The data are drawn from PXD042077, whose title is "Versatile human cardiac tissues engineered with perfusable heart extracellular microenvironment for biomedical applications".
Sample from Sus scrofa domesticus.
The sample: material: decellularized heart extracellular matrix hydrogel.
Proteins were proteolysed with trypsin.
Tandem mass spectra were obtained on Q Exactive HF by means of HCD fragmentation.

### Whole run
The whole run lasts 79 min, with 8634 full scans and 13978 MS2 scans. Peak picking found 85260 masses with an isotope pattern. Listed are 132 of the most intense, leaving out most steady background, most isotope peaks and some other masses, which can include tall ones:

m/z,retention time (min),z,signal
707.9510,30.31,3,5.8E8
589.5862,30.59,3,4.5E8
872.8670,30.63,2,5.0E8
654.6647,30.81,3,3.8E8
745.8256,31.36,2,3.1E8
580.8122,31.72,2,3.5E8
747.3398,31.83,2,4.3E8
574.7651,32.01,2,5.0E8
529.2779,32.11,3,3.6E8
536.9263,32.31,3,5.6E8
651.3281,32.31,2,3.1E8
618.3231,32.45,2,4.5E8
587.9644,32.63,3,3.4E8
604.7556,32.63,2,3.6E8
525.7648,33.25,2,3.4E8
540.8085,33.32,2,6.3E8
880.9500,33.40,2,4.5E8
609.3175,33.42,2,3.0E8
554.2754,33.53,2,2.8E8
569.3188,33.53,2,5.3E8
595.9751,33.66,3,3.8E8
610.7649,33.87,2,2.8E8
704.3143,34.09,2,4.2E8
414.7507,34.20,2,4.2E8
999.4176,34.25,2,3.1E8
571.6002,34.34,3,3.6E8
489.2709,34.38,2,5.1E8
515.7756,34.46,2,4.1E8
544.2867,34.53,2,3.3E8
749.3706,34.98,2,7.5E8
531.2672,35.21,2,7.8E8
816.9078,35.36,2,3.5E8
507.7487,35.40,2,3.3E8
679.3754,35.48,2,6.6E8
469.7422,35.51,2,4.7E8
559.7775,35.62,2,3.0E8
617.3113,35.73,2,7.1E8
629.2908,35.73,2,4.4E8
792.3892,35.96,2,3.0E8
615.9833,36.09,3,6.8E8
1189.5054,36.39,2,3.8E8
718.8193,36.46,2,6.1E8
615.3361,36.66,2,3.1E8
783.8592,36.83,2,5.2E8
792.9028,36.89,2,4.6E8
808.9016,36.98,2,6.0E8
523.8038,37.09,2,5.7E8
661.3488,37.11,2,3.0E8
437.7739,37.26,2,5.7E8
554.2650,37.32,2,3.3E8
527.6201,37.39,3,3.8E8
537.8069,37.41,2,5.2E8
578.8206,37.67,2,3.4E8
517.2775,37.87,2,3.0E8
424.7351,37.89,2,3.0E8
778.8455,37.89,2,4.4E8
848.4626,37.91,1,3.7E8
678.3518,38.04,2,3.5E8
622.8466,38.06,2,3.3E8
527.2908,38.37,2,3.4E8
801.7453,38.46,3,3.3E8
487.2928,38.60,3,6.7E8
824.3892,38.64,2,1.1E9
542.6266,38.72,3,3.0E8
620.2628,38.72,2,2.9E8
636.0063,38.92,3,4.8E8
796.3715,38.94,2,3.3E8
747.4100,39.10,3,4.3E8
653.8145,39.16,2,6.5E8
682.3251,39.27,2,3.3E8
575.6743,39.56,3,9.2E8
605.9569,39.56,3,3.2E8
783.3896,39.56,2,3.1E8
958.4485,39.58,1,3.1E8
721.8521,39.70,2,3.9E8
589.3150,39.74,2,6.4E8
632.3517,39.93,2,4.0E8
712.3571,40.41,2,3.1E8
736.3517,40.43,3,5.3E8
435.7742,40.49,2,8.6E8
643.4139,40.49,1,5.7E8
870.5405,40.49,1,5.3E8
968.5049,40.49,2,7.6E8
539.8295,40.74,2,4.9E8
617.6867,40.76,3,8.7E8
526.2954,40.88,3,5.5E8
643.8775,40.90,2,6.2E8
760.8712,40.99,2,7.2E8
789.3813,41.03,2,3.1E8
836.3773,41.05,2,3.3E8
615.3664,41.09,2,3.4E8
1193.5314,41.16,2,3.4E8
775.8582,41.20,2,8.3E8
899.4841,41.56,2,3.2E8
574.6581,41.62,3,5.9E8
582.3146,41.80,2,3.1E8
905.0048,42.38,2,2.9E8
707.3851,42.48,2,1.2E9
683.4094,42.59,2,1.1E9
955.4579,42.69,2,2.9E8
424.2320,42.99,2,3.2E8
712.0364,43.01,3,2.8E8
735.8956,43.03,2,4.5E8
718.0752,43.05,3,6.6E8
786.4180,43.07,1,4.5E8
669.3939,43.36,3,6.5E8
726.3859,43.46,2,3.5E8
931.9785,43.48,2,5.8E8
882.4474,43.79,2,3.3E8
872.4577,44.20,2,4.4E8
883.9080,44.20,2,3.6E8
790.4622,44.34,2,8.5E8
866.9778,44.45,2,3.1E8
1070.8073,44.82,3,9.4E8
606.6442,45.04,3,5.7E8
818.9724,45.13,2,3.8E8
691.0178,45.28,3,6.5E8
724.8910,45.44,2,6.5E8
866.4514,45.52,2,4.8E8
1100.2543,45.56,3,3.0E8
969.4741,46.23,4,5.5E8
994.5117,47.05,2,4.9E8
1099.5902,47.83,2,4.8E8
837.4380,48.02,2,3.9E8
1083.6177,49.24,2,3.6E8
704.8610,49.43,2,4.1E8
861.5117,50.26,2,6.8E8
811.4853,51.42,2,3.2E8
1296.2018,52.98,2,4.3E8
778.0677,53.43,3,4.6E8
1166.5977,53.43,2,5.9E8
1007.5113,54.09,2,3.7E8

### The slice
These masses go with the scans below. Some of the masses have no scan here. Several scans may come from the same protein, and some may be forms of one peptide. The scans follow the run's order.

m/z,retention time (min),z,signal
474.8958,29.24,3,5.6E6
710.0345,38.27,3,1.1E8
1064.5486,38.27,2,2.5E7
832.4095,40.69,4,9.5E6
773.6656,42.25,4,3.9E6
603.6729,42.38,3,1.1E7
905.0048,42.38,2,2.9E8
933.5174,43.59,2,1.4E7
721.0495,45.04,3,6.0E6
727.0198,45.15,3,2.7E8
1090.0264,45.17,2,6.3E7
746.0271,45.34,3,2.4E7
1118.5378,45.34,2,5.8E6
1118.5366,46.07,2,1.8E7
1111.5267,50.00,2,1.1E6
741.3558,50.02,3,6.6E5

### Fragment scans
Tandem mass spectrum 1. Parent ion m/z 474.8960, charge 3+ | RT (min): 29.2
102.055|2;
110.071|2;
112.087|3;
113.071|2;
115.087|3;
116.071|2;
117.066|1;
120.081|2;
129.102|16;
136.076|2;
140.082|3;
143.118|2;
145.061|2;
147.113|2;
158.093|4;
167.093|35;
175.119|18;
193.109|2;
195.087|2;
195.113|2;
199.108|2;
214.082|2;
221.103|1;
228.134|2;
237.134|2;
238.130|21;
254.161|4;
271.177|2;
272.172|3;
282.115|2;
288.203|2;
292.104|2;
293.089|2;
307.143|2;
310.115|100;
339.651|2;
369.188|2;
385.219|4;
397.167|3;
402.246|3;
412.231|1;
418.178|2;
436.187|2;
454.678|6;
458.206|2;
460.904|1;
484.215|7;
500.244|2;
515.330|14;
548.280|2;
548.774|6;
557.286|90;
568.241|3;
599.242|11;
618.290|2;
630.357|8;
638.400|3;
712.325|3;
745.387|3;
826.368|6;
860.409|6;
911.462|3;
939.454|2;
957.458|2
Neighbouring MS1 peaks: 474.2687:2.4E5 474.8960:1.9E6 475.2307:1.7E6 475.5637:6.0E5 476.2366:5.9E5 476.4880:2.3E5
Explained peaks:
mz,ion
175.119,y(1)
288.203,y(2)
402.246,y(3)
515.330,y(4)
630.357,y(5)
745.387,y(6)
860.409,y(7)
557.286,y(9)^2
195.087,b(1)
310.115,b(2)
339.651,b(5)^2
397.167,b(6)^2
454.678,b(7)^2
568.241,b(9)^2
158.093,y(1)-NH3
271.177,y(2)-NH3
385.219,y(3)-NH3
500.244,y(8)-NH3^2
548.280,y(9)-H2O^2
548.774,y(9)-NH3^2
292.104,b(2)-H2O
167.093,a(1)
228.134,internal LN
254.161,internal PR
369.188,internal DPR
484.215,internal DPRD
599.242,internal PRDDD
712.325,internal PRDDDL
110.071,immonium H
112.087,immonium R-NH3
Putative peptide: [Carbamidomethyl]-HDPRDDDLNLR (0.55); else H[Carbamidomethyl]DPRDDDLNLR (0.35)
The fragments leave the site open.

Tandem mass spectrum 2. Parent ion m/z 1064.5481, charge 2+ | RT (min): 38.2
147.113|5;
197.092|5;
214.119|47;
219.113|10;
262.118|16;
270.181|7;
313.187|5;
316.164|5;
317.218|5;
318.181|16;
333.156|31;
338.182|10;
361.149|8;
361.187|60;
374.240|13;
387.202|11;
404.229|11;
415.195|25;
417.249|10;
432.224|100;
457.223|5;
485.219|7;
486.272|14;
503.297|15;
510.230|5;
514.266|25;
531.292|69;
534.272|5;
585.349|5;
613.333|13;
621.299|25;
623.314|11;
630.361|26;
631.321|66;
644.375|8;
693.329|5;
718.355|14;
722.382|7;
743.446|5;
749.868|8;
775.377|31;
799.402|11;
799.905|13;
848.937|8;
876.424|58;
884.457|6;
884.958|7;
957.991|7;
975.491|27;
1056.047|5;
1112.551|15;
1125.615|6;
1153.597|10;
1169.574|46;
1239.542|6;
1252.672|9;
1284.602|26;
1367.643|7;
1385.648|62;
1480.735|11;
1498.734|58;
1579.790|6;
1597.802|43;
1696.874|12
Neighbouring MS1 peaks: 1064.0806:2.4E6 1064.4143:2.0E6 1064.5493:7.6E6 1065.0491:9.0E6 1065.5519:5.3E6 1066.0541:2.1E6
Explained peaks:
mz,ion
147.113,y(1)
317.218,y(3)
374.240,y(4)
534.272,y(5)
631.321,y(6)
718.355,y(7)
775.377,y(8)
876.424,y(9)
975.491,y(10)
1112.551,y(11)
1169.574,y(12)
1284.602,y(13)
1385.648,y(14)
693.329,y(14)^2
1498.734,y(15)
749.868,y(15)^2
1597.802,y(16)
799.402,y(16)^2
1696.874,y(17)
848.937,y(17)^2
884.457,y(18)^2
957.991,y(19)^2
214.119,b(2)
361.187,b(3)
432.224,b(4)
531.292,b(5)
630.361,b(6)
743.446,b(7)
1153.597,b(11)
1252.672,b(12)
1367.643,y(14)-H2O
1579.790,y(16)-H2O
197.092,b(2)-NH3
415.195,b(4)-NH3
514.266,b(5)-NH3
613.333,b(6)-NH3
1480.735,b(15)-NH3
404.229,a(4)
503.297,a(5)
219.113,internal FA
262.118,internal NF
270.181,internal AVV
318.181,internal FAV
333.156,internal NFA
338.182,internal HVT
417.249,internal FAVV
485.219,internal PC[Carbamidomethyl]GGI
799.905,y(16)^2 M+1
884.958,y(18)^2 M+1
Putative peptide: VNFAVVITDGHVTGSPC[Carbamidomethyl]GGIK (0.98)

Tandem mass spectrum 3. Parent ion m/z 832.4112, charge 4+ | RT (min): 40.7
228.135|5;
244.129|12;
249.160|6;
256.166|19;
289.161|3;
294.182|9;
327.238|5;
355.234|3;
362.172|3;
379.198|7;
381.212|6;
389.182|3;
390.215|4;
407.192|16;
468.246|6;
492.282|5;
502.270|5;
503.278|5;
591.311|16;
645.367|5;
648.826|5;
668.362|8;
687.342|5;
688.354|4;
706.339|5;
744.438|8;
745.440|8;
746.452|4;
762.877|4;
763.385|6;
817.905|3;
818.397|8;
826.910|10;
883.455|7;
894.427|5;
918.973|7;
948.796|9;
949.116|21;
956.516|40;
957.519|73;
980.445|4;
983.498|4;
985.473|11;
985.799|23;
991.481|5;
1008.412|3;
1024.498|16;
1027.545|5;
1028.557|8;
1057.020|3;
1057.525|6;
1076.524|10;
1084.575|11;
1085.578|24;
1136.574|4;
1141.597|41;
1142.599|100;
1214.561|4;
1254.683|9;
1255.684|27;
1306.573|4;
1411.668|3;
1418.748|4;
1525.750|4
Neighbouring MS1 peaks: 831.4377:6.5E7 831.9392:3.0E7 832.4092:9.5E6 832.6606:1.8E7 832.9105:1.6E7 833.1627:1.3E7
Explained peaks:
mz,ion
294.182,y(2)
381.212,y(3)
468.246,y(4)
668.362,y(6)
591.311,y(10)^2
648.826,y(11)^2
1411.668,y(12)
706.339,y(12)^2
762.877,y(13)^2
826.910,y(14)^2
883.455,y(15)^2
918.973,y(16)^2
983.498,y(17)^2
1057.020,y(18)^2
894.427,y(23)^3
948.796,y(24)^3
991.481,y(25)^3
1024.498,y(26)^3
1057.525,y(27)^3
1076.524,y(28)^3
256.166,b(3)
355.234,b(4)
817.905,y(14)-H2O^2
818.397,y(14)-NH3^2
327.238,a(4)
763.385,y(13)^2 M+1
Putative peptide: VGVVQYSH[Carbamidomethyl]EGTFEAIQLDDERIDSLSSFK (0.60); else VGVVQYSHE[Carbamidomethyl]GTFEAIQLDDERIDSLSSFK (0.05)
The fragments leave the site open.

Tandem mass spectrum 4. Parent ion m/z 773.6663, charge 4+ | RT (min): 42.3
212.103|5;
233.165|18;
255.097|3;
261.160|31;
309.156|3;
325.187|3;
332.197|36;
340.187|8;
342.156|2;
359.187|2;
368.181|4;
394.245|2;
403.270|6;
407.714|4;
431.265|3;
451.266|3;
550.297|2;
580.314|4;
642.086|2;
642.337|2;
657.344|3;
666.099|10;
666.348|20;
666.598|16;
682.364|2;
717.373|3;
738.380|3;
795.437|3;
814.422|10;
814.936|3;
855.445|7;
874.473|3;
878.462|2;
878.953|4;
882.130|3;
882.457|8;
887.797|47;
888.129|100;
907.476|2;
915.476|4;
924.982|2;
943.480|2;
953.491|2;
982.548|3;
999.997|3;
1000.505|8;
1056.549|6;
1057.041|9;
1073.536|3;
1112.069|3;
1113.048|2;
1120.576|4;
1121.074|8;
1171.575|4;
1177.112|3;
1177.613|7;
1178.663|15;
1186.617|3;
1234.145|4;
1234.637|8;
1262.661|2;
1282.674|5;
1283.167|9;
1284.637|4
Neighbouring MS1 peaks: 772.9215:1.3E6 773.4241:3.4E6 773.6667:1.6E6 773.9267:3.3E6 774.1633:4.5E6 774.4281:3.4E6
Explained peaks:
mz,ion
451.266,y(3)
580.314,y(4)
717.373,y(5)
359.187,y(5)^2
814.422,y(6)
407.714,y(6)^2
915.476,y(7)
1073.536,y(9)
1186.617,y(10)
878.462,y(15)^2
999.997,y(17)^2
1056.549,y(18)^2
1120.576,y(19)^2
1177.112,y(20)^2
1234.145,y(21)^2
1282.674,y(22)^2
855.445,y(22)^3
887.797,y(23)^3
261.160,b(2)
332.197,b(3)
431.265,b(4)
1284.637,y(11)-NH3
1112.069,y(19)-NH3^2
233.165,a(2)
403.270,a(4)
212.103,internal PN
309.156,internal PPN
325.187,internal PNL
550.297,internal PPNLQ
888.129,y(23)^3 M+1
1121.074,y(19)^2 M+1
1177.613,y(20)^2 M+1
1234.637,y(21)^2 M+1
1283.167,y(22)^2 M+1
Putative peptide: LFAVPPNLQLNEQGLRDIASTPHELYR (0.99)

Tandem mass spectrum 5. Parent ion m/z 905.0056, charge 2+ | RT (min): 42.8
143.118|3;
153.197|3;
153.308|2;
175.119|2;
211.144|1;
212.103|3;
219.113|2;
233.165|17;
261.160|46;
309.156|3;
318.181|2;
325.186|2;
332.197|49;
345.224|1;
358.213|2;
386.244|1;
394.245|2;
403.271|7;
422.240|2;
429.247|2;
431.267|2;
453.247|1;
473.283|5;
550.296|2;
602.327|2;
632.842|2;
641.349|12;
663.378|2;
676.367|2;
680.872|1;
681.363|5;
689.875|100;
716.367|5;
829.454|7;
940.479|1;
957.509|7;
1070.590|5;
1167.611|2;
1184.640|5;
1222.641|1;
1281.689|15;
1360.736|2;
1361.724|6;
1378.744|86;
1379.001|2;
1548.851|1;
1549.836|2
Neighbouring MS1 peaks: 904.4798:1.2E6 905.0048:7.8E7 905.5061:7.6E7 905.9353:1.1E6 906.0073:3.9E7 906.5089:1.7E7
Compared with scan 4, the neutral mass is about 1282.64 Da lighter. Shared peaks include scan 4's b(2), b(3) and b(4). Moved by the same mass, divided by the ion's charge: that scan's y(22)^2 to 641.349 (y(11)^2 here).
Explained peaks:
mz,ion
175.119,y(1)
345.224,y(3)
473.283,y(4)
602.327,y(5)
716.367,y(6)
829.454,y(7)
957.509,y(8)
1070.590,y(9)
1184.640,y(10)
1281.689,y(11)
641.349,y(11)^2
1378.744,y(12)
689.875,y(12)^2
1548.851,y(14)
261.160,b(2)
332.197,b(3)
431.267,b(4)
940.479,y(8)-NH3
1167.611,y(10)-NH3
632.842,y(11)-NH3^2
1360.736,y(12)-H2O
1361.724,y(12)-NH3
680.872,y(12)-H2O^2
681.363,y(12)-NH3^2
233.165,a(2)
403.271,a(4)
212.103,internal PN
219.113,internal FA
309.156,internal PPN
318.181,internal FAV
325.186,internal PNL
422.240,internal PPNL
453.247,internal PNLQ
550.296,internal PPNLQ
663.378,internal PPNLQL
Putative peptide: LFAVPPNLQLNEQGLR (0.99)

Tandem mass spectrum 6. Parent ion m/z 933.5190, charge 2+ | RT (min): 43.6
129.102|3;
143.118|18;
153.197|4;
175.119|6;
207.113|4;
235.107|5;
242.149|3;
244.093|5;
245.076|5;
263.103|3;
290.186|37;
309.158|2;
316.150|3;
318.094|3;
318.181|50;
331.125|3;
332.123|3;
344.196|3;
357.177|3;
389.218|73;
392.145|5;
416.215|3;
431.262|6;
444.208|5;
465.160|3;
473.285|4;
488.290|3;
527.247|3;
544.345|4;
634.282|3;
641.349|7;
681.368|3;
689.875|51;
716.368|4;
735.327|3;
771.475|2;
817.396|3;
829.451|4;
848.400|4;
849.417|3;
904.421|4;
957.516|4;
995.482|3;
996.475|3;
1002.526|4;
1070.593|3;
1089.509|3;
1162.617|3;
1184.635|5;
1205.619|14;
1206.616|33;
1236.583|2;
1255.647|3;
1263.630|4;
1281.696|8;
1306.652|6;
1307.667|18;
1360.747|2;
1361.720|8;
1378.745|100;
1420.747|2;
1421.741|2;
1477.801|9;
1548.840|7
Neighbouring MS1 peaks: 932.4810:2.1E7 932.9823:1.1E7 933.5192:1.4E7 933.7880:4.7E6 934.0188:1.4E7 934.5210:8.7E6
Relative to scan 5, the neutral mass is about 57.03 Da heavier. Shared peaks include that scan's y(8), y(9), y(10), y(11), y(11)^2, y(12), y(12)^2 and y(14). Shifted by that mass: scan 5's b(2) to 318.181, b(3) to 389.218, b(4) to 488.290.
Explained peaks:
mz,ion
175.119,y(1)
473.285,y(4)
716.368,y(6)
829.451,y(7)
957.516,y(8)
1070.593,y(9)
1184.635,y(10)
1281.696,y(11)
641.349,y(11)^2
1378.745,y(12)
689.875,y(12)^2
1477.801,y(13)
1548.840,y(14)
318.181,b(2)
389.218,b(3)
488.290,b(4)
1360.747,y(12)-H2O
1361.720,y(12)-NH3
681.368,y(12)-NH3^2
143.118,a(1)
290.186,a(2)
242.149,internal LQ
244.093,internal NE
309.158,internal PPN
357.177,internal LNE
Putative peptide: [Carbamidomethyl]-LFAVPPNLQLNEQGLR (0.70)

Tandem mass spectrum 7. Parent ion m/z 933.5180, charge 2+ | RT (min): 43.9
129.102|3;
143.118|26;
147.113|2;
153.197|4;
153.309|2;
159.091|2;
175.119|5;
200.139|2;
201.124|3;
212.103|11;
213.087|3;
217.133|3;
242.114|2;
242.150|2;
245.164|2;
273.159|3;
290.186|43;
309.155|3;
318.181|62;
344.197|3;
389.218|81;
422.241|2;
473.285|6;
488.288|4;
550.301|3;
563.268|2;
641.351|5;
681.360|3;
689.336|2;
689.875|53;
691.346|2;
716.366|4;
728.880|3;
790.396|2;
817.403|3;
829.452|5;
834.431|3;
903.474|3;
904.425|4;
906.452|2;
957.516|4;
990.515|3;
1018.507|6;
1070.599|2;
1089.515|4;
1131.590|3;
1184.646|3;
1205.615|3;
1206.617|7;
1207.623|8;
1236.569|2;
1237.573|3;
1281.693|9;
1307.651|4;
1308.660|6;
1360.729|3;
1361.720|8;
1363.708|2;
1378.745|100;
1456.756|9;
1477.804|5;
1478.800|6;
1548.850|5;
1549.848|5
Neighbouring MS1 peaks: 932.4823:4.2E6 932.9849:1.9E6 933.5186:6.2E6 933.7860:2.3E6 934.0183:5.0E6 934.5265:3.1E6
Against scan 5, the neutral mass is about 57.02 Da heavier. Shared peaks include scan 5's y(8), y(9), y(10), y(11), y(11)^2, y(12), y(12)^2 and y(14). Shifted by that mass: that scan's b(2) to 318.181, b(3) to 389.218, b(4) to 488.288.
Explained peaks:
mz,ion
175.119,y(1)
473.285,y(4)
716.366,y(6)
829.452,y(7)
957.516,y(8)
1070.599,y(9)
1184.646,y(10)
1281.693,y(11)
641.351,y(11)^2
1378.745,y(12)
689.875,y(12)^2
1477.804,y(13)
1548.850,y(14)
318.181,b(2)
389.218,b(3)
488.288,b(4)
1360.729,y(12)-H2O
1361.720,y(12)-NH3
681.360,y(12)-NH3^2
143.118,a(1)
290.186,a(2)
212.103,internal PN
242.150,internal LQ
309.155,internal PPN
422.241,internal PPNL
550.301,internal PPNLQ
1478.800,y(13) M+1
1549.848,y(14) M+1
Putative peptide: [Carbamidomethyl]-LFAVPPNLQLNEQGLR (0.70)

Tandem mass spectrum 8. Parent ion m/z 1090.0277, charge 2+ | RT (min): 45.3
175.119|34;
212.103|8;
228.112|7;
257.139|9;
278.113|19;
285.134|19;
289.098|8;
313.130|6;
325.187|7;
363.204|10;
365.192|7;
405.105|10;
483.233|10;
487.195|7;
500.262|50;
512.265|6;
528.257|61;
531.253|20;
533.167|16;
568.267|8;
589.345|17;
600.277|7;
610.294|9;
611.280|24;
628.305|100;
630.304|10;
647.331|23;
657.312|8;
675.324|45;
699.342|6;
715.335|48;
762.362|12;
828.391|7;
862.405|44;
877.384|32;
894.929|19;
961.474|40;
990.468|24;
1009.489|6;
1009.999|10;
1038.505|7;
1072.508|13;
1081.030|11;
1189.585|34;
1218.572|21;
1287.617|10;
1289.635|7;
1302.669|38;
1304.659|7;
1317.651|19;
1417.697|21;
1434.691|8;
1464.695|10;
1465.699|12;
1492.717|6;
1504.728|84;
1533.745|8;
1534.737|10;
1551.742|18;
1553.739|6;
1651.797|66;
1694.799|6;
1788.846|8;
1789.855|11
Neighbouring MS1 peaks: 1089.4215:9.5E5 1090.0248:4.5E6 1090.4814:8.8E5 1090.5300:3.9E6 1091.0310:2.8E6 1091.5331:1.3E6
Explained peaks:
mz,ion
175.119,y(1)
531.253,y(5)
628.305,y(6)
715.335,y(7)
862.405,y(8)
961.474,y(9)
1189.585,y(11)
1302.669,y(12)
1417.697,y(13)
1504.728,y(14)
1651.797,y(15)
1788.846,y(16)
894.929,y(16)^2
278.113,b(3)
528.257,b(5)
675.324,b(6)
762.362,b(7)
877.384,b(8)
990.468,b(9)
1218.572,b(11)
1317.651,b(12)
1551.742,b(14)
610.294,y(6)-H2O
611.280,y(6)-NH3
1072.508,y(10)-H2O
657.312,b(6)-H2O
1533.745,b(14)-H2O
500.262,a(5)
647.331,a(6)
1081.030,prec-H2O^2
257.139,internal HF-CO
285.134,internal HF
365.192,internal GGLH
487.195,internal HFSD
1534.737,b(14)-H2O M+1
1789.855,y(16) M+1
Putative peptide: YGGLHFSDLVEVFSPPGSDR (0.99)

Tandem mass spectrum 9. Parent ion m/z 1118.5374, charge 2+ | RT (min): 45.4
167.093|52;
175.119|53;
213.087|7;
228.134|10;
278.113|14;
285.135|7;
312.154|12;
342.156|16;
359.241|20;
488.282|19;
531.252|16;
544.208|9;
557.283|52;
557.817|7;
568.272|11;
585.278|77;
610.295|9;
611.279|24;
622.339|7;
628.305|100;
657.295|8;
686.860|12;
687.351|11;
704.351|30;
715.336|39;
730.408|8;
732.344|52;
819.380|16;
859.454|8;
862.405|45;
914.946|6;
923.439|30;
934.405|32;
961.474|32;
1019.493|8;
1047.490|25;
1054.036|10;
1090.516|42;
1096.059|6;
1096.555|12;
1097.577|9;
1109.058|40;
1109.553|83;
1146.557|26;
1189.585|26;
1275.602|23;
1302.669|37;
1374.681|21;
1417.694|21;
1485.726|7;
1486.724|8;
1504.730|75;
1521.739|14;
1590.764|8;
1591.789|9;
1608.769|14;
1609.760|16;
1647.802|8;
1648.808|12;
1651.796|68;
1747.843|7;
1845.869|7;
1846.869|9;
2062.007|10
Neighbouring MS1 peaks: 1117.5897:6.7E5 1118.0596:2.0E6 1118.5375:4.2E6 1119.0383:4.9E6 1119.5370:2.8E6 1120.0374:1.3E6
Compared with scan 8, the neutral mass is about 57.02 Da heavier. The peaks in common include scan 8's y(7), y(8), y(9), y(11), y(12), y(13), y(14) and y(15). Shifted by that mass: that scan's b(5) to 585.278, b(6) to 732.344, b(7) to 819.380, b(8) to 934.405, b(9) to 1047.490.
Explained peaks:
mz,ion
175.119,y(1)
531.252,y(5)
628.305,y(6)
715.336,y(7)
862.405,y(8)
961.474,y(9)
1090.516,y(10)
1189.585,y(11)
1302.669,y(12)
1417.694,y(13)
1504.730,y(14)
1651.796,y(15)
1845.869,y(16)
923.439,y(16)^2
278.113,b(3)
585.278,b(5)
732.344,b(6)
819.380,b(7)
934.405,b(8)
1047.490,b(9)
1146.557,b(10)
1275.602,b(11)
1521.739,b(13)
1608.769,b(14)
610.295,y(6)-H2O
611.279,y(6)-NH3
1486.724,y(14)-H2O
1590.764,b(14)-H2O
557.283,a(5)
704.351,a(6)
1019.493,a(9)
228.134,internal GGL
342.156,internal H[Carbamidomethyl]F
1609.760,b(14) M+1
1846.869,y(16) M+1
Putative peptide: YGGLH[Carbamidomethyl]FSDLVEVFSPPGSDR (0.90)

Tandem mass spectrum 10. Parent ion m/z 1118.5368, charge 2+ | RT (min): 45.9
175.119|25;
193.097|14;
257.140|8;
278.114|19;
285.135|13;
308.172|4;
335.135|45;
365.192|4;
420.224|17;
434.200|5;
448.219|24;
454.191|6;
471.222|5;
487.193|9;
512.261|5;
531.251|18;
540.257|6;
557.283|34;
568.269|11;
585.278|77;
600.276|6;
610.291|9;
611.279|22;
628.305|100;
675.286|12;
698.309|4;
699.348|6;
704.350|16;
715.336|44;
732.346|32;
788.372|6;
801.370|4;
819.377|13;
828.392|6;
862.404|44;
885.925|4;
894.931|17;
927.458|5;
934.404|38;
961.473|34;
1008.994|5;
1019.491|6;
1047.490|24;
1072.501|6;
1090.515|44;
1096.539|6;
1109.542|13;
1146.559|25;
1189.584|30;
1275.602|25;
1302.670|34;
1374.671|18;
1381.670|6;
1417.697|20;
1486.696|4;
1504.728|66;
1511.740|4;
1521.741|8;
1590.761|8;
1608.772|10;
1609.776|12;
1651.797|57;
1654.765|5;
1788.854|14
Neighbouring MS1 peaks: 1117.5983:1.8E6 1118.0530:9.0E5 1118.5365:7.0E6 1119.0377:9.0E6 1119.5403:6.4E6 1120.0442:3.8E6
Same precursor as scan 9. A modification may sit on another residue here, which would move the fragments between the two sites. Recurring here: that scan's y(8), y(9), y(10), y(11), y(12), y(13), y(14) and y(15).
Explained peaks:
mz,ion
175.119,y(1)
434.200,y(4)
531.251,y(5)
628.305,y(6)
715.336,y(7)
862.404,y(8)
961.473,y(9)
1090.515,y(10)
1189.584,y(11)
1302.670,y(12)
1417.697,y(13)
1504.728,y(14)
1651.797,y(15)
1788.854,y(16)
894.931,y(16)^2
278.114,b(2)
335.135,b(3)
448.219,b(4)
585.278,b(5)
732.346,b(6)
819.377,b(7)
934.404,b(8)
1047.490,b(9)
1146.559,b(10)
1275.602,b(11)
1374.671,b(12)
1521.741,b(13)
1608.772,b(14)
610.291,y(6)-H2O
611.279,y(6)-NH3
698.309,y(7)-NH3
1072.501,y(10)-H2O
885.925,y(16)-H2O^2
801.370,b(7)-H2O
1590.761,b(14)-H2O
193.097,a(1)
420.224,a(4)
557.283,a(5)
704.350,a(6)
1019.491,a(9)
257.140,internal HF-CO
285.135,internal HF
308.172,internal GLH
365.192,internal GGLH
454.191,internal PPGSD
487.193,internal HFSD
1609.776,b(14) M+1
Putative peptide: [Carbamidomethyl]-YGGLHFSDLVEVFSPPGSDR (0.70)

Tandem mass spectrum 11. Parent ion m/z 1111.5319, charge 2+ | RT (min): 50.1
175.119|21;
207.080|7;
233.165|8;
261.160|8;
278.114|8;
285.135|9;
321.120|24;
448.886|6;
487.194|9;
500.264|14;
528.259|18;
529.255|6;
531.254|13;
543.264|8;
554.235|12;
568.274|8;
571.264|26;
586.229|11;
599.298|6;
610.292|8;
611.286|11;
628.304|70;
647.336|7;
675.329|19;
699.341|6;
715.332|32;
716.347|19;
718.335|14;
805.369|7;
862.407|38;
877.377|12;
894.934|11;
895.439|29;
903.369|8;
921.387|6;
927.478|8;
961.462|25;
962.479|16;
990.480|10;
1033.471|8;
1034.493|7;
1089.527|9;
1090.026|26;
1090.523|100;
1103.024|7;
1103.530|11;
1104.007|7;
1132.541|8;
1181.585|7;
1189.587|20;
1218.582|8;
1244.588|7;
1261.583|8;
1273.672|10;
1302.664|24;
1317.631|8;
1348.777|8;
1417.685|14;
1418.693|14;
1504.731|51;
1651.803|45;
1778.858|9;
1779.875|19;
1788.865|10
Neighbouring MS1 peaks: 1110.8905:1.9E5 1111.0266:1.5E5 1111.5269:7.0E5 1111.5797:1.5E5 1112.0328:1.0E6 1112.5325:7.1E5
Against scan 9, the neutral mass is about 14.01 Da lighter. The peaks in common include that scan's y(8), y(9), y(10), y(11), y(12), y(13), y(14) and y(15). Shifted by that mass: that scan's b(5) to 571.264, b(6) to 718.335, b(7) to 805.369, b(9) to 1033.471, b(10) to 1132.541.
Explained peaks:
mz,ion
175.119,y(1)
531.254,y(5)
628.304,y(6)
715.332,y(7)
862.407,y(8)
961.462,y(9)
1090.523,y(10)
1189.587,y(11)
1302.664,y(12)
1417.685,y(13)
1504.731,y(14)
1651.803,y(15)
207.080,b(1)
321.120,b(3)
571.264,b(5)
718.335,b(6)
805.369,b(7)
1033.471,b(9)
1132.541,b(10)
1261.583,b(11)
1788.865,b(16)
894.934,b(16)^2
610.292,y(6)-H2O
611.286,y(6)-NH3
1103.024,prec-NH3^2
285.135,internal HF
487.194,internal HFSD
1103.530,prec-NH3^2 M+1
1418.693,y(13) M+1
Putative peptide: [Carbamyl]-YGGLHFSDLVEVFSPPGSDR (0.85)

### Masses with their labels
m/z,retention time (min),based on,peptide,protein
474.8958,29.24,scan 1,[Carbamidomethyl]-HDPRDDDLNLR (site uncertain),Collagen alpha-2(VI) chain (A0A480W6C8)
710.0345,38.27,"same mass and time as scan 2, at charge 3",VNFAVVITDGHVTGSPC[Carbamidomethyl]GGIK,Collagen alpha-2(VI) chain (A0A480W6C8)
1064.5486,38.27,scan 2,VNFAVVITDGHVTGSPC[Carbamidomethyl]GGIK,Collagen alpha-2(VI) chain (A0A480W6C8)
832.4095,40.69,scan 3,VGVVQYSH[Carbamidomethyl]EGTFEAIQLDDERIDSLSSFK (uncertain),"Collagen alpha-2(VI) chain (A0A480W6C8), if the peptide is right"
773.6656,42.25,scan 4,LFAVPPNLQLNEQGLRDIASTPHELYR,Collagen alpha-2(VI) chain (A0A480W6C8)
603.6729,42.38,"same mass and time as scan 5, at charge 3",LFAVPPNLQLNEQGLR,Collagen alpha-2(VI) chain (A0A480W6C8)
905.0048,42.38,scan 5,LFAVPPNLQLNEQGLR,Collagen alpha-2(VI) chain (A0A480W6C8)
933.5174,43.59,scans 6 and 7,[Carbamidomethyl]-LFAVPPNLQLNEQGLR (uncertain),"Collagen alpha-2(VI) chain (A0A480W6C8), if the peptide is right"
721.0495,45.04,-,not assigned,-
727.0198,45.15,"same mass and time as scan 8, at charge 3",YGGLHFSDLVEVFSPPGSDR,Collagen alpha-2(VI) chain (A0A480W6C8)
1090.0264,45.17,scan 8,YGGLHFSDLVEVFSPPGSDR,Collagen alpha-2(VI) chain (A0A480W6C8)
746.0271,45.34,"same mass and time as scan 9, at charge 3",YGGLH[Carbamidomethyl]FSDLVEVFSPPGSDR,Collagen alpha-2(VI) chain (A0A480W6C8)
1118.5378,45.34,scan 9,YGGLH[Carbamidomethyl]FSDLVEVFSPPGSDR,Collagen alpha-2(VI) chain (A0A480W6C8)
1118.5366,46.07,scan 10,[Carbamidomethyl]-YGGLHFSDLVEVFSPPGSDR (uncertain),"Collagen alpha-2(VI) chain (A0A480W6C8), if the peptide is right"
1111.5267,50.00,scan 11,[Carbamyl]-YGGLHFSDLVEVFSPPGSDR,Collagen alpha-2(VI) chain (A0A480W6C8)
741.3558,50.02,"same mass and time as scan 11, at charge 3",[Carbamyl]-YGGLHFSDLVEVFSPPGSDR,Collagen alpha-2(VI) chain (A0A480W6C8)

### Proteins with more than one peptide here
- Scans 1, 2, 4, 5, 8, 9 and 11: 5 peptides of Collagen alpha-2(VI) chain (A0A480W6C8). These scans cover residues 104-123, 162-182, 195-221 and 743-753 of its 1027 residues. Scans 3, 6, 7 and 10 may belong here too.